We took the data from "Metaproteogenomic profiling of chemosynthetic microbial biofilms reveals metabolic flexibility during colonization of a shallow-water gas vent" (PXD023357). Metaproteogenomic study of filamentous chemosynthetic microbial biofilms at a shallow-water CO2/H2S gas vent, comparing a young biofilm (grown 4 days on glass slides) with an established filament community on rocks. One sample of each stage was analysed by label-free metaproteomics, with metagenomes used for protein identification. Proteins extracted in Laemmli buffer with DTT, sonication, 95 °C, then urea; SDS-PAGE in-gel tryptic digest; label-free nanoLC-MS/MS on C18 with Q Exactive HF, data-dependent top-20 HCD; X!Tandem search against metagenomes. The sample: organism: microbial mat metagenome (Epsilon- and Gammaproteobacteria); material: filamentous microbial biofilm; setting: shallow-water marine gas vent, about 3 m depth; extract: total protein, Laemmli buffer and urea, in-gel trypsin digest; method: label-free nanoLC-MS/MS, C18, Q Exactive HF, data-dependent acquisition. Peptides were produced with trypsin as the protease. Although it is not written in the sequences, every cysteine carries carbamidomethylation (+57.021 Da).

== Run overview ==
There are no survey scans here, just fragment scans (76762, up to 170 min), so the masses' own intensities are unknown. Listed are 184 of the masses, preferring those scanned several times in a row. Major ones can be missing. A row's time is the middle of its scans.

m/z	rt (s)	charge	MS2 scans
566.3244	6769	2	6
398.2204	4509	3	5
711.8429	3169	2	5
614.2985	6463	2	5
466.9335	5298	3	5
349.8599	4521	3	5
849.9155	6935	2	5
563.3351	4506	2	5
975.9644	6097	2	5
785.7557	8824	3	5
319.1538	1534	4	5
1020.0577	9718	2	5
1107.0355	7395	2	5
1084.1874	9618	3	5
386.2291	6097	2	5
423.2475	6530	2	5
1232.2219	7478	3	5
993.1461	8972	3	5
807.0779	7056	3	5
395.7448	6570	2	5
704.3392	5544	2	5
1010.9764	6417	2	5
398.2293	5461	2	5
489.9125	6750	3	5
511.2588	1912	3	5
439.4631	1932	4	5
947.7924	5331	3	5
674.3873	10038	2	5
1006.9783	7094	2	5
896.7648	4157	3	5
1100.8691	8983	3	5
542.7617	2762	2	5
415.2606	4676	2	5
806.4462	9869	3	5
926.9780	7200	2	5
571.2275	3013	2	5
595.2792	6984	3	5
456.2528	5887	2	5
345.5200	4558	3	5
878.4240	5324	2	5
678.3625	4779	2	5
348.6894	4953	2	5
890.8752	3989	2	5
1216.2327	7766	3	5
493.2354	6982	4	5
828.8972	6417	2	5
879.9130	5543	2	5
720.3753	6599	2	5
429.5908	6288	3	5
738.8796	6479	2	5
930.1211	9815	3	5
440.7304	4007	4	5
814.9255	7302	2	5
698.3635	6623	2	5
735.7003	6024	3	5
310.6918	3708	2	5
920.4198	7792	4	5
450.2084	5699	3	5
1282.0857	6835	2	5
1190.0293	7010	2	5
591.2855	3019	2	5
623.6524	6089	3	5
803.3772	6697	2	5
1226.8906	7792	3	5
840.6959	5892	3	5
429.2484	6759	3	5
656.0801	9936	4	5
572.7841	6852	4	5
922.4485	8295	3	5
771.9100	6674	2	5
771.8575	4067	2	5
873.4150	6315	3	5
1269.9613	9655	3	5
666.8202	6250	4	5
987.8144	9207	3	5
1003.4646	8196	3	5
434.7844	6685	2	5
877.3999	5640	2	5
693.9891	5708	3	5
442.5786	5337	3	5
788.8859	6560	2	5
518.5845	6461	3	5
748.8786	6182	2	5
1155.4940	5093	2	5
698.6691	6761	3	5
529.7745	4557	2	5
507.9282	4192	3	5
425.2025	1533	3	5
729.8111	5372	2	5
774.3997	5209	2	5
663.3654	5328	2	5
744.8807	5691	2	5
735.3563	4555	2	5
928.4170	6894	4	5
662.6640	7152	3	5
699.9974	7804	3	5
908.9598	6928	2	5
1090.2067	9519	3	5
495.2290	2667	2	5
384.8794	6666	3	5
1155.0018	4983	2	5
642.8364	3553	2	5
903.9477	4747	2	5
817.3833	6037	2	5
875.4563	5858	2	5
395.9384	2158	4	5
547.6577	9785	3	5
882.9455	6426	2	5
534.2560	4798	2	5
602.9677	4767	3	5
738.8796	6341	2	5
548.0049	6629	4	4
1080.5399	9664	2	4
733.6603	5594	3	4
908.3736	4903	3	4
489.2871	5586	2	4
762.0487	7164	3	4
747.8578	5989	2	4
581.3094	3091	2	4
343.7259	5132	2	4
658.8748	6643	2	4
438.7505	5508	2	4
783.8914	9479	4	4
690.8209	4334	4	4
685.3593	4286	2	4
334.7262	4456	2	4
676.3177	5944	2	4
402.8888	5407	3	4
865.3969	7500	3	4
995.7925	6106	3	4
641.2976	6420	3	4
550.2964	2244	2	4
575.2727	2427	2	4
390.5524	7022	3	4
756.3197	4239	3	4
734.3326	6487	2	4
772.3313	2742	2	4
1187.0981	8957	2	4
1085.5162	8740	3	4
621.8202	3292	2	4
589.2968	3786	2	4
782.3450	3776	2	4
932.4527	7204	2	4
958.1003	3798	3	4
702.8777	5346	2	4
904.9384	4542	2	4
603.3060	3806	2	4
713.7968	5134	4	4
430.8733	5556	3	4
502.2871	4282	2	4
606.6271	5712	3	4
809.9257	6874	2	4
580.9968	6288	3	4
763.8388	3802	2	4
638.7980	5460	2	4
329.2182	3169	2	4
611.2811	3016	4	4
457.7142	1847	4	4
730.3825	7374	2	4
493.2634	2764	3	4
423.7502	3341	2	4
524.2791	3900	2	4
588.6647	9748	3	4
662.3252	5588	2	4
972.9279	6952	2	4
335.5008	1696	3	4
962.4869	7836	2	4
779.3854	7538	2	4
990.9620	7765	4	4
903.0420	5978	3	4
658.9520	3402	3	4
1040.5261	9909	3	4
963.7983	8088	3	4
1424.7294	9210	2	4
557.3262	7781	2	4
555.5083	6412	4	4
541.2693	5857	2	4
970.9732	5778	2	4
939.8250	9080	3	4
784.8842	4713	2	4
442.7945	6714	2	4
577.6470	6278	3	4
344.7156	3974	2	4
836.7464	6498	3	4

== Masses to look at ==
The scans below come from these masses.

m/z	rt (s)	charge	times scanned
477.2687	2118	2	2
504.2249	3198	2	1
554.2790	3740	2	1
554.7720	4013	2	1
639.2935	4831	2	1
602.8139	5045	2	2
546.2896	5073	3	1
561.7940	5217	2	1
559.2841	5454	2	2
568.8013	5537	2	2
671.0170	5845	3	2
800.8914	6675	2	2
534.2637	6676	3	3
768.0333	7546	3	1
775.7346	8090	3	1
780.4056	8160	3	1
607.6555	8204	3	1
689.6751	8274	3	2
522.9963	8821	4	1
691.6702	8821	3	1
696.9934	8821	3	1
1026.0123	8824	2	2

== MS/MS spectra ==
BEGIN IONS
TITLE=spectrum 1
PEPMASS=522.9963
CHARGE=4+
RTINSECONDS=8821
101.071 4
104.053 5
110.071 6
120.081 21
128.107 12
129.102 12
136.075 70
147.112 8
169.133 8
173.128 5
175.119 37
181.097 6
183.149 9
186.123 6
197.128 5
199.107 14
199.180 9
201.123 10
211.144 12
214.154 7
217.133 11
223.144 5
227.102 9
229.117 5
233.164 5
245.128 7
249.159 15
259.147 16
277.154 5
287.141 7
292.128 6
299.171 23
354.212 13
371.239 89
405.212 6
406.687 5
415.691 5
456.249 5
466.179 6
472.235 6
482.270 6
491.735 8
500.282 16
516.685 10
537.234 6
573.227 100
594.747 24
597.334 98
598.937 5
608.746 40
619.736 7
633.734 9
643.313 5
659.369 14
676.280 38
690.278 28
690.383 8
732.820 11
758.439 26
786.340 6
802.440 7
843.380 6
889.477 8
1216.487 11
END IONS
Assignment: IYELMNAVDEYIPEPVR and a calcium ion in place of two protons (+37.947 Da), position not fixed by the fragments [0.40]
Peaks accounted for: 597.334: y5, 371.239: y3, 136.075: imm Y, 175.119: y1, 299.171: y5^2, 259.147: b2-18, 500.282: y4, 249.159: a2, 199.107: int(PE-28), 354.212: y3-17, 211.144: int(IP), 1216.487: b10, 227.102: int(PE), 183.149: int(IP-28), 169.133: int(PV-28), 186.123: y3^2, 482.270: y4-18, 537.234: int(YELM), 104.053: imm M, 197.128: int(PV), 277.154: b2

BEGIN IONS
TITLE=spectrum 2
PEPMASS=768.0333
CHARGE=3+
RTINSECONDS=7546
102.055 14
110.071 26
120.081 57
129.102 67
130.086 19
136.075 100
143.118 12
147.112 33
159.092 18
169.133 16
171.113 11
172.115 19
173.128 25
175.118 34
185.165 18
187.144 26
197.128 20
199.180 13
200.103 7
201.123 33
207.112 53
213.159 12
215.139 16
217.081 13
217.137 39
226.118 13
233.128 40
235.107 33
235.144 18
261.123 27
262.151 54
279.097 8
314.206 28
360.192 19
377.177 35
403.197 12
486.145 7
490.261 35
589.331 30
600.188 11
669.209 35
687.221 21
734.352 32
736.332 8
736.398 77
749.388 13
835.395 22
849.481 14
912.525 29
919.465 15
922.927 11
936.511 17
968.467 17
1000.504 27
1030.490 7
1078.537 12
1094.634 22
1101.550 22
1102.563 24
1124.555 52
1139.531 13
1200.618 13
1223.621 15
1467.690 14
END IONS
Assignment: unknown

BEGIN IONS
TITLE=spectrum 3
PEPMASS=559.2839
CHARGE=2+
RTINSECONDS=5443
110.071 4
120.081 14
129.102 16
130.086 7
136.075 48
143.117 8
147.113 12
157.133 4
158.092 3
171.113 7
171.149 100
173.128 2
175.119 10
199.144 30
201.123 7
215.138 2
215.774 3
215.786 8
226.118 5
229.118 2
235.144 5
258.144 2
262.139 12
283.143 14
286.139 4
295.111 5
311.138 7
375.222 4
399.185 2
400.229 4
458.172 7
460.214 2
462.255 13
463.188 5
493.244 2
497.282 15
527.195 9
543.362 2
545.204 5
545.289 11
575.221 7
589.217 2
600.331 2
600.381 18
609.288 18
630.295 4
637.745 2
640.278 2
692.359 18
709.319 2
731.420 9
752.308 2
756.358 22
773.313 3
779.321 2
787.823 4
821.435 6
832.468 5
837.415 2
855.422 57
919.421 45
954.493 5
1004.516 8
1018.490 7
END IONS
Assignment: VVYFM(+15.99)SIDK [0.99]
Peaks accounted for: 171.149: a2, 855.422: y7-64, 136.075: imm Y, 919.421: y7, 199.144: b2, 756.358: y6, 609.288: y5, 692.359: y6-64, 129.102: y1-18, 283.143: int(YF-28), 120.081: imm F, 462.255: y4, 262.139: y2, 147.113: y1, 545.289: y5-64, 201.123: int(SI), 458.172: int(YFM(+15.99)), 1018.490: y8, 130.086: y1-17, 311.138: int(YF), 545.204: int(YFM(+15.99)S), 954.493: y8-64, 463.188: int(M(+15.99)SID), 295.111: int(FM(+15.99)), 375.222: y3, 173.128: int(SI-28), 460.214: y7^2, 229.118: int(ID)

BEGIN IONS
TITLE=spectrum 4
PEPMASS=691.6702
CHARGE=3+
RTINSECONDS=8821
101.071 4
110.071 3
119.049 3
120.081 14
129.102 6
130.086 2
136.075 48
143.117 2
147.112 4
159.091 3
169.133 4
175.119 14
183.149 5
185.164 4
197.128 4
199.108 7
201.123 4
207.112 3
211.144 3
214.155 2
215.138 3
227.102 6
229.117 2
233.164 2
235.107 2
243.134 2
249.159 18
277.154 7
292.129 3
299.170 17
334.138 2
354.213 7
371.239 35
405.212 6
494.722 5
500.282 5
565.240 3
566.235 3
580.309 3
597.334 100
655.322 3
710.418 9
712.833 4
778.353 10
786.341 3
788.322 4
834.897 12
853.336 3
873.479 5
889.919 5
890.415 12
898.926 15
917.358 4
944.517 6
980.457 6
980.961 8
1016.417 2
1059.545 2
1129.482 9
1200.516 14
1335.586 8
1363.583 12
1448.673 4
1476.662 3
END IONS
Assignment: IYELMNAVDEYIPEPVR with a sodium ion in place of a proton (+21.982 Da); the site is not settled [0.90]
Peaks accounted for: 597.334: y5, 136.075: imm Y, 371.239: y3, 249.159: a2, 299.170: y5^2, 898.926: y15^2, 175.119: y1, 1200.516: b10, 1363.583: b11, 890.415: y15-17^2, 710.418: y6, 980.961: y16^2 M+1, 1335.586: a11, 354.213: y3-17, 199.108: int(PE-28), 277.154: b2, 980.457: y16^2, 227.102: int(PE), 500.282: y4, 873.479: y7, 183.149: int(IP-28), 889.919: y15-18^2, 197.128: int(PV), 1448.673: a12, 169.133: int(PV-28), 211.144: int(IP), 655.322: y11^2, 580.309: y5-17, 1476.662: b12, 215.138: int(EL-28), 243.134: int(EL)

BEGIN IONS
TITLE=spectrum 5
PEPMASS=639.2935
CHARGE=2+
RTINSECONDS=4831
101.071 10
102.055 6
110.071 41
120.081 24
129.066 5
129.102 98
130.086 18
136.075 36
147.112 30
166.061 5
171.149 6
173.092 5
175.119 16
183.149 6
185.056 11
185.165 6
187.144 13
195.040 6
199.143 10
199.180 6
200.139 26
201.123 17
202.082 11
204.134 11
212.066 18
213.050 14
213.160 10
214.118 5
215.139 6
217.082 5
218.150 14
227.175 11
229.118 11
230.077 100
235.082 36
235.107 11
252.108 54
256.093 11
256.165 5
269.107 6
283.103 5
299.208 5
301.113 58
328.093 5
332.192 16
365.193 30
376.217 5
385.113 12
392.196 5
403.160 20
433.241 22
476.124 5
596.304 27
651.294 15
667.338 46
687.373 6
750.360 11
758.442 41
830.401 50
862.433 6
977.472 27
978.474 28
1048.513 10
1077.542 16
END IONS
Assignment: DNAFYAYTNAK [0.99]
Peaks accounted for: 230.077: b2, 129.102: y1-18, 301.113: b3, 830.401: y7, 667.338: y6, 136.075: imm Y, 147.112: y1, 978.474: y8 M+1, 596.304: y5, 977.472: y8, 200.139: y2-18, 120.081: imm F, 433.241: y4, 130.086: y1-17, 212.066: b2-18, 201.123: y2-17, 332.192: y3, 218.150: y2, 213.050: b2-17, 202.082: a2, 235.107: int(YA), 1048.513: y9, 283.103: b3-18

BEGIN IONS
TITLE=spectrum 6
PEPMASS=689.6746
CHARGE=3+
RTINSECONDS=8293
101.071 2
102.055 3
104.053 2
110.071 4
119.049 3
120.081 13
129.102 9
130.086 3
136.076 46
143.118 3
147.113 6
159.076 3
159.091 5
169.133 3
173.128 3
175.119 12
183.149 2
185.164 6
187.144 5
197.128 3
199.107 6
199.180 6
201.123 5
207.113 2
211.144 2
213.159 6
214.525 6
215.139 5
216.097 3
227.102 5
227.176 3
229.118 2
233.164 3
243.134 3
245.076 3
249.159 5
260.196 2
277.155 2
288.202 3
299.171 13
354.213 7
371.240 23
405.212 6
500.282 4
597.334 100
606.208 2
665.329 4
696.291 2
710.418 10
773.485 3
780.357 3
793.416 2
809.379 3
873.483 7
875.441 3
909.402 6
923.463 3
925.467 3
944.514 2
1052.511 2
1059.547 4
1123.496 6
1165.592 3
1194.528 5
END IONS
Compared with scan 4, this peptide measures about 5.99 Da lighter. Recurring here: that scan's b2, y1, y3, y4, y5, y5^2, y6 and y7. Shifted by that mass: scan 4's b10 to 1194.528.
Assignment: IYELM(+15.99)NAVDEYIPEPVR [0.99]
Peaks accounted for: 597.334: y5, 136.076: imm Y, 371.240: y3, 299.171: y5^2, 175.119: y1, 710.418: y6, 354.213: y3-17, 873.483: y7, 199.107: int(PE-28), 249.159: a2, 215.139: int(EL-28), 227.102: int(PE), 1194.528: b10, 500.282: y4, 197.128: int(PV), 243.134: int(EL), 780.357: b6, 169.133: int(PV-28), 245.076: int(DE), 102.055: imm E, 211.144: int(IP), 183.149: int(IP-28), 104.053: imm M, 277.155: b2

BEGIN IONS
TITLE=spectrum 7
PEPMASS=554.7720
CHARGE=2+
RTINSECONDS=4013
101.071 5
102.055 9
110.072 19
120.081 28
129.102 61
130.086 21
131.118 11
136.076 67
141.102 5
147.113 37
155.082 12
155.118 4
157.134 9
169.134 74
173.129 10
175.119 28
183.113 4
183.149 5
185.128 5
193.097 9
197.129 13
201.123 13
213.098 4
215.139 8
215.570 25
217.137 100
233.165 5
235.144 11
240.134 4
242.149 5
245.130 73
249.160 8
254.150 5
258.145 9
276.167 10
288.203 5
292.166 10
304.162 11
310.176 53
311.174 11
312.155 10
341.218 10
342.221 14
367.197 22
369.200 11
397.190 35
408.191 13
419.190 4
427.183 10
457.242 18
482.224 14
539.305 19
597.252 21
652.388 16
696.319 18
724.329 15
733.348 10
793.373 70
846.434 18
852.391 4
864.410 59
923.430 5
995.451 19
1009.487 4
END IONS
Assignment: IMAPVDN(+0.98)GYK [0.99]
Peaks accounted for: 217.137: a2, 169.134: int(PV-28), 245.130: b2, 793.373: y7, 136.076: imm Y, 129.102: y1-18, 864.410: y8, 310.176: y2, 147.113: y1, 397.190: y7^2, 367.197: y3, 597.252: y5, 130.086: y1-17, 995.451: y9, 696.319: y6, 724.329: b7-18, 482.224: y4, 197.129: int(PV), 427.183: int(PVDN(+0.98)), 292.166: y2-18, 312.155: int(PVD)

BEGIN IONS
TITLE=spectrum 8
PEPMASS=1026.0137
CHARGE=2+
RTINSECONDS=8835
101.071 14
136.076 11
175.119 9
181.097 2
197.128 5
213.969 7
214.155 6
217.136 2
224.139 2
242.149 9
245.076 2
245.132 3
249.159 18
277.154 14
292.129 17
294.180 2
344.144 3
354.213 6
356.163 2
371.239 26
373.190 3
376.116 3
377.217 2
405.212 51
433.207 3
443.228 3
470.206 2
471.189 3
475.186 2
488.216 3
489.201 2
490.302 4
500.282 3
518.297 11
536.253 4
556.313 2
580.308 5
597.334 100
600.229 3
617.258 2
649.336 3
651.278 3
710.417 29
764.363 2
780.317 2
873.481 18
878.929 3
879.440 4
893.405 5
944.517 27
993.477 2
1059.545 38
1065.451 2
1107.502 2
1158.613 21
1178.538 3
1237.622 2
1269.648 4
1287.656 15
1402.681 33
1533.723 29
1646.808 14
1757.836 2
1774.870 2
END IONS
Against scan 6, the neutral mass is about 15.99 Da lighter. The peaks in common include scan 6's b2, y1, y3, y4, y5, y6 and y7. Moved by the same mass: scan 6's b6 to 764.363, b10 to 1178.538.
Assignment: IYELMNAVDEYIPEPVR [0.99]
Peaks accounted for: 597.334: y5, 710.417: y6, 1533.723: b13-18, 371.239: y3, 873.481: y7, 249.159: a2, 1287.656: y11, 277.154: b2, 136.076: imm Y, 175.119: y1, 354.213: y3-17, 580.308: y5-17, 197.128: int(PV), 1269.648: y11-18, 488.216: int(ELMN), 245.132: int(LM), 500.282: y4, 1178.538: b10, 344.144: int(VDE), 878.929: y15-18^2, 764.363: b6, 245.076: int(DE), 217.136: int(LM-28), 1774.870: y15, 1757.836: y15-17

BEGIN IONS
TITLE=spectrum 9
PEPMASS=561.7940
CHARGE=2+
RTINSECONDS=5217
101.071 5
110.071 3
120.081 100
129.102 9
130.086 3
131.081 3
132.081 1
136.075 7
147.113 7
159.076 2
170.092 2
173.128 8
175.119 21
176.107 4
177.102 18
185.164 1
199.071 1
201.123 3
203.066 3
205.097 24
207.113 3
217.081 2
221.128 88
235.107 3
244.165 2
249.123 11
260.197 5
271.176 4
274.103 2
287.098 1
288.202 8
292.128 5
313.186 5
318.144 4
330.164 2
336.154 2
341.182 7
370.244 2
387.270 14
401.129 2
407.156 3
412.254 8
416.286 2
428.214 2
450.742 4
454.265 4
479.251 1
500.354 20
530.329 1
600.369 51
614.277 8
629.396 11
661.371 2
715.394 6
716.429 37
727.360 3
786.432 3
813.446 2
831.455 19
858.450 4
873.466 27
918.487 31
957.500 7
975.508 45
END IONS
Assignment: FGSDSEIVIR [0.50] / FGSDSELVIR [0.50]
Peaks accounted for (first sequence): 120.081: imm F, 975.508: y9, 716.429: y6, 918.487: y8, 205.097: b2, 175.119: y1, 500.354: y4, 831.455: y7, 177.102: a2, 387.270: y3, 629.396: y5, 288.202: y2, 957.500: y9-18, 292.128: b3, 271.176: y2-17, 450.742: y8-18^2, 203.066: int(SD), 407.156: b4, 813.446: y7-18, 370.244: y3-17, 330.164: int(SEI), 217.081: int(SE), 479.251: y9-18^2, 199.071: int(SE-18)

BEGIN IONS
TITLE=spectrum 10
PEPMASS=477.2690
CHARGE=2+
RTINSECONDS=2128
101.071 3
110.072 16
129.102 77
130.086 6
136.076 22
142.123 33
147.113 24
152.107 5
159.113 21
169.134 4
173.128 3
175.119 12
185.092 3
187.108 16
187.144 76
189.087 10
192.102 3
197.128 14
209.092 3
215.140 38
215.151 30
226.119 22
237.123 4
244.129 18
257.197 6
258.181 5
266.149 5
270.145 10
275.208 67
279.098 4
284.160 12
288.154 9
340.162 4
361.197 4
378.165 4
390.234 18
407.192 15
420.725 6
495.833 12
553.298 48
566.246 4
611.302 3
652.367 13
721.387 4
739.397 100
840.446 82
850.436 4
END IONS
Assignment: ITSVYDKK [0.99]
Peaks accounted for: 739.397: y6, 840.446: y7, 129.102: y1-18, 187.144: a2, 275.208: y2, 553.298: y4, 215.140: b2, 147.113: y1, 136.076: imm Y, 159.113: int(SV-28), 390.234: y3, 244.129: int(DK), 187.108: int(SV), 407.192: int(YDK), 197.128: b2-18, 652.367: y5, 284.160: b3-18, 270.145: int(TSV-18), 189.087: int(TS), 288.154: int(TSV), 420.725: y7^2, 257.197: y2-18, 130.086: y1-17, 258.181: y2-17, 279.098: int(YD), 721.387: y6-18, 361.197: y6-18^2, 378.165: int(VYD)

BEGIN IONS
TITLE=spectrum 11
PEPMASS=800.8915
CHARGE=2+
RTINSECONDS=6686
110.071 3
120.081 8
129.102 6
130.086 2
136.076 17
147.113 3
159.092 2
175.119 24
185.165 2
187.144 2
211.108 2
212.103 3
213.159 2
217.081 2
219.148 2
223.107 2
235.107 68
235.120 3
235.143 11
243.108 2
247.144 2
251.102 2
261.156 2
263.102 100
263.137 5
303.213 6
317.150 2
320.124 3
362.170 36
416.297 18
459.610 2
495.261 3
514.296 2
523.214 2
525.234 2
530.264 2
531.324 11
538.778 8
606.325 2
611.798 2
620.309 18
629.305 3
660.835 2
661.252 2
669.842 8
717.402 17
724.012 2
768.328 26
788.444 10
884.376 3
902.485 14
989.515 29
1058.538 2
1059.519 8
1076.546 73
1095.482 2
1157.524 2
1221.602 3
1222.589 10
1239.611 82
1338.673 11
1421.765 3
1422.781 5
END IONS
Assignment: DFVYSSNAWDLKR [0.99]
Peaks accounted for: 263.102: b2, 1239.611: y10, 1076.546: y9, 235.107: a2, 362.170: b3, 989.515: y8, 175.119: y1, 416.297: y3, 620.309: y10^2, 136.076: imm Y, 717.402: y5, 902.485: y7, 1338.673: y11, 531.324: y4, 235.143: int(VY-28), 788.444: y6, 1222.589: y10-17, 538.778: y9^2, 120.081: imm F, 1059.519: y9-17, 669.842: y11^2, 303.213: y2, 263.137: int(VY), 884.376: b8, 495.261: y8^2, 1221.602: y10-18, 514.296: y4-17, 525.234: b4, 611.798: y10-17^2, 1058.538: y9-18, 159.092: imm W, 660.835: y11-18^2, 530.264: y9-17^2, 223.107: int(YS-28), 247.144: int(FV), 251.102: int(YS), 219.148: int(FV-28)

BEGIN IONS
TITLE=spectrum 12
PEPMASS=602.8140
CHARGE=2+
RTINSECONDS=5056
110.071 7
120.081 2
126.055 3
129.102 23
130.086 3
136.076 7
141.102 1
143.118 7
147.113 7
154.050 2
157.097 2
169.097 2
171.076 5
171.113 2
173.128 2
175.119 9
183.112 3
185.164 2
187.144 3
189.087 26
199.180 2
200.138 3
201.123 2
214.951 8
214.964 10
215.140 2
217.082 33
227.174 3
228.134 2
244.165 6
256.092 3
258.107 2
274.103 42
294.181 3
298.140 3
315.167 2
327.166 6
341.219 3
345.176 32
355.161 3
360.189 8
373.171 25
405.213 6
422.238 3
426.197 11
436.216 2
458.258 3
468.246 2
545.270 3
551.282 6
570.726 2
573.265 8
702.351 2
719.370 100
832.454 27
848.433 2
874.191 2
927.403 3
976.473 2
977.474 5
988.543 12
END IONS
Assignment: SEGVIPAEQFK [0.99]
Peaks accounted for: 719.370: y6, 274.103: b3, 217.082: b2, 345.176: a4, 832.454: y7, 189.087: a2, 373.171: b4, 129.102: y1-18, 988.543: y9, 426.197: int(PAEQ), 360.189: y6^2, 573.265: int(PAEQF), 147.113: y1, 551.282: y4, 405.213: y3-17, 256.092: b3-18, 298.140: int(PAE), 130.086: y1-17, 294.181: y2, 355.161: b4-18, 422.238: y3, 169.097: int(PA), 702.351: y6-17, 120.081: imm F, 157.097: int(GV), 468.246: b5-18, 258.107: int(EQ), 141.102: int(PA-28)

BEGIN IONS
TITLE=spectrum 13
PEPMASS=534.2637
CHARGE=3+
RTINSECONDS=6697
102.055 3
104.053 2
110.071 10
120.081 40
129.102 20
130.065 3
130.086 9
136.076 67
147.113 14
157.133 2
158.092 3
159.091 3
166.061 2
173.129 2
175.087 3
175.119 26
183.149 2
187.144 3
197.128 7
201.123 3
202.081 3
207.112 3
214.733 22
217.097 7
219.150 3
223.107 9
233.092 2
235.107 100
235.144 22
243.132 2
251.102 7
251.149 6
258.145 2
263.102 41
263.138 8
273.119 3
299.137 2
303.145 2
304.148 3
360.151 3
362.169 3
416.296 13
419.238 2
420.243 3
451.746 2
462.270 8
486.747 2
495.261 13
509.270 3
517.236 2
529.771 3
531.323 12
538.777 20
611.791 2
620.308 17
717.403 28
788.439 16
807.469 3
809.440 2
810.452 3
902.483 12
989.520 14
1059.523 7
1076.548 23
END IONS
Same neutral mass as scan 11, at another charge and at about the same time. Recurring here: scan 11's y5, y6, y7, y8, y8^2, y9, y9^2 and y10^2.
Assignment: DFVYSSNAWDLKR [0.99]
Peaks accounted for: 235.107: a2, 136.076: imm Y, 263.102: b2, 120.081: imm F, 717.403: y5, 175.119: y1, 1076.548: y9, 235.144: int(VY-28), 538.777: y9^2, 620.308: y10^2, 788.439: y6, 989.520: y8, 416.296: y3, 495.261: y8^2, 902.483: y7, 531.323: y4, 223.107: int(YS-28), 263.138: int(VY), 1059.523: y9-17, 251.102: int(YS), 273.119: int(SNA), 362.169: b3, 158.092: y1-17, 529.771: y9-18^2, 159.091: imm W, 360.151: int(SSNA), 202.081: int(SN), 486.747: y8-17^2, 611.791: y10-17^2, 451.746: y7^2, 233.092: int(YS-18)

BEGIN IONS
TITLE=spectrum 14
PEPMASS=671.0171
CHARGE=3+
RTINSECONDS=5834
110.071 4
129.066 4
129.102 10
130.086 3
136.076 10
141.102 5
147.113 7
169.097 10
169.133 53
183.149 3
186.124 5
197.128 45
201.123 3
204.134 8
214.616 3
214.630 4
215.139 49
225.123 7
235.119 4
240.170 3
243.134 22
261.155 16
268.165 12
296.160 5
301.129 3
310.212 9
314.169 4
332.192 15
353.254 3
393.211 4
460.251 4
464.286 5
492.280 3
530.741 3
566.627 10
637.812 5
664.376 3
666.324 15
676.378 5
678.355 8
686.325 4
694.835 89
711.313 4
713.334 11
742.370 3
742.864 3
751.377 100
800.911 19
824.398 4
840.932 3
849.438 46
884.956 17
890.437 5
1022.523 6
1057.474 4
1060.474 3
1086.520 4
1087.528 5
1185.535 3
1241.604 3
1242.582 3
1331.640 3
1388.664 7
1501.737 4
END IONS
Assignment: EIAPVLGGGGGGRPDFAQAGGK [0.99]
Peaks accounted for: 751.377: y17^2, 694.835: y16^2, 169.133: int(PV-28), 215.139: a2, 849.438: y19^2, 197.128: int(PV), 243.134: b2, 800.911: y18^2, 884.956: y20^2, 261.155: y3, 666.324: y15^2, 332.192: y4, 268.165: int(APV), 566.627: y19^3, 129.102: y1-18, 169.097: int(AP), 310.212: int(PVL), 678.355: y7, 204.134: y2, 147.113: y1, 1388.664: y16, 225.123: b2-18, 890.437: y9, 186.124: y2-18, 296.160: b3-18, 637.812: y14^2, 141.102: int(AP-28), 393.211: b4-18, 1501.737: y17, 129.066: int(AG), 314.169: b3, 460.251: y5, 686.325: y16-17^2, 492.280: b5-18, 742.864: y17-17^2, 1331.640: y15, 130.086: y1-17, 840.932: y19-17^2, 742.370: y17-18^2

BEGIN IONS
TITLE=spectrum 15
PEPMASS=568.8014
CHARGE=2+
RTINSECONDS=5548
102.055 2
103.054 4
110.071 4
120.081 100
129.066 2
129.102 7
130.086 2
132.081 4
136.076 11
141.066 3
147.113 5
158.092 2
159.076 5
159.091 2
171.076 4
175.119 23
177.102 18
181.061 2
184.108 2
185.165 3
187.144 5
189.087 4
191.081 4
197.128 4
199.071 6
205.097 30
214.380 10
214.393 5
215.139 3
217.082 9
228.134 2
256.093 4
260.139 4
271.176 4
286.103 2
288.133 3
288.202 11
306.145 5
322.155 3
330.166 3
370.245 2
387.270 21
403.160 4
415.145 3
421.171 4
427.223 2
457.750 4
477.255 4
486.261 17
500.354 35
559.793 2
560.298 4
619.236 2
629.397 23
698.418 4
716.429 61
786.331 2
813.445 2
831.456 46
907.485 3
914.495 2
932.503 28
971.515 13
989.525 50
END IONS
Assignment: no confident match

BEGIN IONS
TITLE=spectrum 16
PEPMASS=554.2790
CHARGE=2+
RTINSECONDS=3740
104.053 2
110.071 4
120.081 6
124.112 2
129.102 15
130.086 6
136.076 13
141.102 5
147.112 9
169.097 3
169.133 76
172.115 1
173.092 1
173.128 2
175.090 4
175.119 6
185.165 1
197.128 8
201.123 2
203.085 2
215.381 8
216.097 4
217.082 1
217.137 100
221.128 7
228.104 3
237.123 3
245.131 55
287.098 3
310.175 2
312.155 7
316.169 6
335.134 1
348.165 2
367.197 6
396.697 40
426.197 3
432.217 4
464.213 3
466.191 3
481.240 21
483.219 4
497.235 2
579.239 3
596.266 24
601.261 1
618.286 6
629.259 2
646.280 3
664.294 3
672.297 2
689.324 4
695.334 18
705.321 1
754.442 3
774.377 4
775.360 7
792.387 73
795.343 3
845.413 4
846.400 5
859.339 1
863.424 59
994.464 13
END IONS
Against scan 7, the neutral mass is about 0.99 Da lighter. The peaks in common include that scan's b2, y1, y2 and y3. Moved by the same mass, divided by the ion's charge: scan 7's y4 to 481.240, y5 to 596.266, y6 to 695.334, y7 to 792.387, y7^2 to 396.697.
Assignment: IMAPVDNGYK [0.99]
Peaks accounted for: 217.137: a2, 169.133: int(PV-28), 792.387: y7, 863.424: y8, 245.131: b2, 396.697: y7^2, 596.266: y5, 481.240: y4, 695.334: y6, 129.102: y1-18, 994.464: y9, 136.076: imm Y, 147.112: y1, 197.128: int(PV), 312.155: int(PVD), 775.360: y7-17, 367.197: y3, 130.086: y1-17, 316.169: b3, 846.400: y8-17, 141.102: int(AP-28), 432.217: y8^2, 175.090: int(MA-28), 774.377: y7-18, 845.413: y8-18, 483.219: int(PVDNG), 169.097: int(AP), 426.197: int(PVDN), 464.213: y4-17, 579.239: y5-17, 646.280: int(PVDNGY), 287.098: int(DNG), 104.053: imm M, 310.175: y2, 203.085: int(MA), 335.134: int(NGY)

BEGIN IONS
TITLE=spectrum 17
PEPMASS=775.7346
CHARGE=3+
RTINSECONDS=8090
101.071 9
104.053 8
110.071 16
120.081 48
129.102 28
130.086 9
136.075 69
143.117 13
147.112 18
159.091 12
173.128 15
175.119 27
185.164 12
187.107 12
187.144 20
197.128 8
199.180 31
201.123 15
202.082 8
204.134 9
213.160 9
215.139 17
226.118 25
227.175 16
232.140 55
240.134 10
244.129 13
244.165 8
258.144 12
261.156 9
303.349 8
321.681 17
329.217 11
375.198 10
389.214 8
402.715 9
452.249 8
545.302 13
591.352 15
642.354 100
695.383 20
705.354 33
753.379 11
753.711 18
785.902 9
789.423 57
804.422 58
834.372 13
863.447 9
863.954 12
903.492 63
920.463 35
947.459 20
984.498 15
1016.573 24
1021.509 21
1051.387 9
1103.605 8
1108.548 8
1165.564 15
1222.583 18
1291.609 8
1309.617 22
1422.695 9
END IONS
Assignment: KDLYGNIVLSGGTTMFPGIADR [0.90]
Peaks accounted for: 136.075: imm Y, 903.492: b8, 804.422: b7, 120.081: imm F, 175.119: y1, 226.118: b2-18, 1016.573: b9, 1309.617: y13, 1222.583: y12, 1165.564: y11, 244.129: b2, 258.144: int(LSG), 329.217: a3, 240.134: int(LSG-18), 402.715: b7^2, 1422.695: y14, 1108.548: y10, 1103.605: b10, 452.249: b8^2, 1291.609: y13-18, 202.082: int(SGG), 104.053: imm M

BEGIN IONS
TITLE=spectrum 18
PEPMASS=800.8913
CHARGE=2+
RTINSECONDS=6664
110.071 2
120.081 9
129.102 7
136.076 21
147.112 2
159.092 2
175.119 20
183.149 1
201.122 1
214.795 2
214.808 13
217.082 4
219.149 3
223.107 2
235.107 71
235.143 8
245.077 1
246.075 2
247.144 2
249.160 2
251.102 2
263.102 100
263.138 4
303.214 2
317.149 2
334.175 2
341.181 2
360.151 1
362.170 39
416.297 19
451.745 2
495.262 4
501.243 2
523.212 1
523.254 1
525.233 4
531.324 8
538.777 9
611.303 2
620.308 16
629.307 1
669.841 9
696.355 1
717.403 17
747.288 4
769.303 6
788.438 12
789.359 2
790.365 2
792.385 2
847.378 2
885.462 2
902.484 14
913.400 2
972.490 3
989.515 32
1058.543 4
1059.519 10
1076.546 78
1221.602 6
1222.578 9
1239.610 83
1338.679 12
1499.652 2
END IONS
The same precursor as scan 11 and at about the same time. The peaks in common include that scan's y8, y8^2, y9, y9^2, y10, y10^2, y11 and y11^2.
Assignment: DFVYSSNAWDLKR [0.99]
Peaks accounted for: 263.102: b2, 1239.610: y10, 1076.546: y9, 235.107: a2, 362.170: b3, 989.515: y8, 136.076: imm Y, 175.119: y1, 416.297: y3, 717.403: y5, 620.308: y10^2, 902.484: y7, 788.438: y6, 1338.679: y11, 1059.519: y9-17, 538.777: y9^2, 120.081: imm F, 669.841: y11^2, 1222.578: y10-17, 531.324: y4, 235.143: int(VY-28), 1221.602: y10-18, 495.262: y8^2, 263.138: int(VY), 525.233: b4, 1058.543: y9-18, 219.149: int(FV-28), 972.490: y8-17, 159.092: imm W, 303.214: y2, 611.303: y10-18^2, 223.107: int(YS-28), 251.102: int(YS), 334.175: a3, 451.745: y7^2, 247.144: int(FV), 885.462: y7-17, 360.151: int(SSNA)

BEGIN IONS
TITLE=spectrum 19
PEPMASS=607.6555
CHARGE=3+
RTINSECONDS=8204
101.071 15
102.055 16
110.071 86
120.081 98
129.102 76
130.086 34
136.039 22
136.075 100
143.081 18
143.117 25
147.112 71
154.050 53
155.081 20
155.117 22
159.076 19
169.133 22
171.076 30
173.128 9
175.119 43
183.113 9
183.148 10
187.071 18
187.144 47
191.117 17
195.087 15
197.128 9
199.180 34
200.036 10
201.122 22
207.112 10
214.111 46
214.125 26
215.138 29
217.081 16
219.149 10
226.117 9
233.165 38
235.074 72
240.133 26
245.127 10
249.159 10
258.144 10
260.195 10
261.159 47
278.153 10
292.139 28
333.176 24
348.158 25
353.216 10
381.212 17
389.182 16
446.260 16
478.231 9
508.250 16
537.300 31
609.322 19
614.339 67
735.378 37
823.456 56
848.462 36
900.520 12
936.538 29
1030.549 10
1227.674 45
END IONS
Assignment: SM(+15.99)LFVPGHITLYLGEK [0.90]
Peaks accounted for: 136.075: imm Y, 120.081: imm F, 110.071: imm H, 129.102: y1-18, 235.074: b2, 147.112: y1, 614.339: y11^2, 823.456: y7, 187.144: int(IT-28), 261.159: int(LF), 1227.674: y11, 233.165: int(LF-28), 130.086: y1-17, 537.300: y9^2, 171.076: b2-64, 936.538: y8, 215.138: int(IT), 292.139: int(PGH), 348.158: b3, 333.176: y3, 169.133: int(VP-28), 155.081: int(PG), 159.076: int(GE-28), 609.322: y5, 187.071: int(GE), 446.260: y4, 102.055: imm E, 195.087: int(GH), 258.144: y2-18, 197.128: int(VP)

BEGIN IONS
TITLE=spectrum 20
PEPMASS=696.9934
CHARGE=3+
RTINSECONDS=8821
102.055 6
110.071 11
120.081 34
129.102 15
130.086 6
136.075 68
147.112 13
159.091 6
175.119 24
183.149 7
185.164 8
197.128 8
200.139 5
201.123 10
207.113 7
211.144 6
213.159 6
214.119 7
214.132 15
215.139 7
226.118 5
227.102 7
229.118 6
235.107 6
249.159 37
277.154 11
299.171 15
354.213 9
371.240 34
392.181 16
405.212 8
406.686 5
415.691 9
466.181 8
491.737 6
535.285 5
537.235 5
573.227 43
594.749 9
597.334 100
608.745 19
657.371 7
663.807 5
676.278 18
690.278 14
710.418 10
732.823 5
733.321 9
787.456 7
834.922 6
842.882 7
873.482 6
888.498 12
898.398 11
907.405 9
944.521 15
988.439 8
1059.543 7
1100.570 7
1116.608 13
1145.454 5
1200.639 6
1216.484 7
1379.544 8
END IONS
Assignment: IYELMNAVDEYIPEPVR with a calcium ion in place of two protons (+37.947 Da); the site is not settled [0.40]
Peaks accounted for: 597.334: y5, 136.075: imm Y, 249.159: a2, 371.240: y3, 175.119: y1, 299.171: y5^2, 898.398: y15-17^2, 277.154: b2, 710.418: y6, 354.213: y3-17, 197.128: int(PV), 988.439: y16^2, 1379.544: b11, 183.149: int(IP-28), 1216.484: b10, 227.102: int(PE), 102.055: imm E, 873.482: y7, 211.144: int(IP)

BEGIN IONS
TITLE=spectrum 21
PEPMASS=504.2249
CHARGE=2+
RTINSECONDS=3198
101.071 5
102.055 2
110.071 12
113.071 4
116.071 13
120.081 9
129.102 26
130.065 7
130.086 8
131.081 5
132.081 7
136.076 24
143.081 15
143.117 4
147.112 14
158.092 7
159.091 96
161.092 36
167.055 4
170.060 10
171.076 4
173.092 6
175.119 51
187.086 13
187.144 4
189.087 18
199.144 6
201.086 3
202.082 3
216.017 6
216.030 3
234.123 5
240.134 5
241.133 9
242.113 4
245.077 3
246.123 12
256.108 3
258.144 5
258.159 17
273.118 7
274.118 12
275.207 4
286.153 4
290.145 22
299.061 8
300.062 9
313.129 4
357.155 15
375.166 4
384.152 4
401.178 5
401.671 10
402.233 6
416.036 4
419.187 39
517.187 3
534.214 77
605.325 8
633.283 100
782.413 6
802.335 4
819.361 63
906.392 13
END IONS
Assignment: TSWVDEDR [0.99]
Peaks accounted for: 633.283: y5, 159.091: imm W, 534.214: y4, 819.361: y6, 175.119: y1, 419.187: y3, 161.092: a2, 290.145: y2, 189.087: b2, 258.159: int(WV-28), 357.155: b3-18, 906.392: y7, 246.123: int(SW-28), 274.118: int(SW), 401.671: y6-17^2, 273.118: y2-17, 158.092: y1-17, 401.178: y3-18, 375.166: b3, 171.076: b2-18, 286.153: int(WV), 802.335: y6-17, 517.187: y4-17, 256.108: int(SW-18), 245.077: int(DE), 102.055: imm E

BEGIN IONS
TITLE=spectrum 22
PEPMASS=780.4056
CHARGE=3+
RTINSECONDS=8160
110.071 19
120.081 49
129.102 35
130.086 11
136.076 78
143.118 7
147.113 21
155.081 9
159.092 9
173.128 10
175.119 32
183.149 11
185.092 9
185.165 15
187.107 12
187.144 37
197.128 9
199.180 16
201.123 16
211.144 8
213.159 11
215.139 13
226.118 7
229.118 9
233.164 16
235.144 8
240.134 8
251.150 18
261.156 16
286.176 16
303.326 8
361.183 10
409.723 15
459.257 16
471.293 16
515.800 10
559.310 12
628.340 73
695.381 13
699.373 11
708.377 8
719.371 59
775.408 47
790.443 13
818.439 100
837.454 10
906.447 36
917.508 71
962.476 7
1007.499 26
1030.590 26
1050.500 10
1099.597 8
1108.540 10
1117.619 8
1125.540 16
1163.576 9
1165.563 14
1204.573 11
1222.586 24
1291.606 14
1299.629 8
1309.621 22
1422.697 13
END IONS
Assignment: no peptide assigned

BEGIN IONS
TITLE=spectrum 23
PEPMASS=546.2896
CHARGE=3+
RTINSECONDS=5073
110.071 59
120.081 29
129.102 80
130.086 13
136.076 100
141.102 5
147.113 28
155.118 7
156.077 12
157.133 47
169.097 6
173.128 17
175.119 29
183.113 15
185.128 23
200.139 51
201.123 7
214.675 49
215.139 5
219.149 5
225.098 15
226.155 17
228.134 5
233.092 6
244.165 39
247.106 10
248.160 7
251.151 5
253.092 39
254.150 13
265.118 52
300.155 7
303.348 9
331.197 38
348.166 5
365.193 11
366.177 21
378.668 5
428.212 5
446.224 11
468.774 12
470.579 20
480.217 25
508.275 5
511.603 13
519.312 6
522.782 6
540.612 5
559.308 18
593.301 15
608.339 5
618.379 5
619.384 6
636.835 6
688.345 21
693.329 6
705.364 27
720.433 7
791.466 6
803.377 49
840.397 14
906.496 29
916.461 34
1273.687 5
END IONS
Assignment: NLHDIKIDELDSPK [0.99]
Peaks accounted for: 129.102: y1-18, 110.071: imm H, 200.139: a2, 803.377: y7, 244.165: y2, 331.197: y3, 916.461: y8, 147.113: y1, 705.364: y12^2, 480.217: b4, 688.345: y6, 366.177: int(LHD), 470.579: y12^3, 559.308: y5, 226.155: y2-18, 593.301: b5, 130.086: y1-17, 446.224: y4, 365.193: b3, 522.782: y9^2, 636.835: y11^2, 348.166: b3-17, 428.212: y4-18, 228.134: b2, 508.275: y13^3, 540.612: parent-17^3

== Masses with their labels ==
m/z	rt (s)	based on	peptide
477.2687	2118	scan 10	ITSVYDKK
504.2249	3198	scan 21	TSWVDEDR
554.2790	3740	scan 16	IMAPVDNGYK
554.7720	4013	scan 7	IMAPVDN(+0.98)GYK
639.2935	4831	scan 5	DNAFYAYTNAK
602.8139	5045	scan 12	SEGVIPAEQFK
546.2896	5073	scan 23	NLHDIKIDELDSPK
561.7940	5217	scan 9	FGSDSEIVIR (I or L uncertain)
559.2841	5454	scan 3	VVYFM(+15.99)SIDK
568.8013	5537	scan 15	unassigned
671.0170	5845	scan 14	EIAPVLGGGGGGRPDFAQAGGK
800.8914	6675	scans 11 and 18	DFVYSSNAWDLKR
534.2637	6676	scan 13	DFVYSSNAWDLKR
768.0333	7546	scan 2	unassigned
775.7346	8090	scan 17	KDLYGNIVLSGGTTMFPGIADR
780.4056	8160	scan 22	unassigned
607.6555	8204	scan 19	SM(+15.99)LFVPGHITLYLGEK
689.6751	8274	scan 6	IYELM(+15.99)NAVDEYIPEPVR
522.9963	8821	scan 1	IYELMNAVDEYIPEPVR and a calcium ion in place of two protons (+37.947 Da), position not fixed by the fragments (only a guess)
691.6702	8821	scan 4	IYELMNAVDEYIPEPVR + a sodium ion in place of a proton (+21.982 Da) (site open)
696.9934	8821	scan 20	IYELMNAVDEYIPEPVR plus a calcium ion in place of two protons (+37.947 Da), site not determined (only a guess)
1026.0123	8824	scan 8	IYELMNAVDEYIPEPVR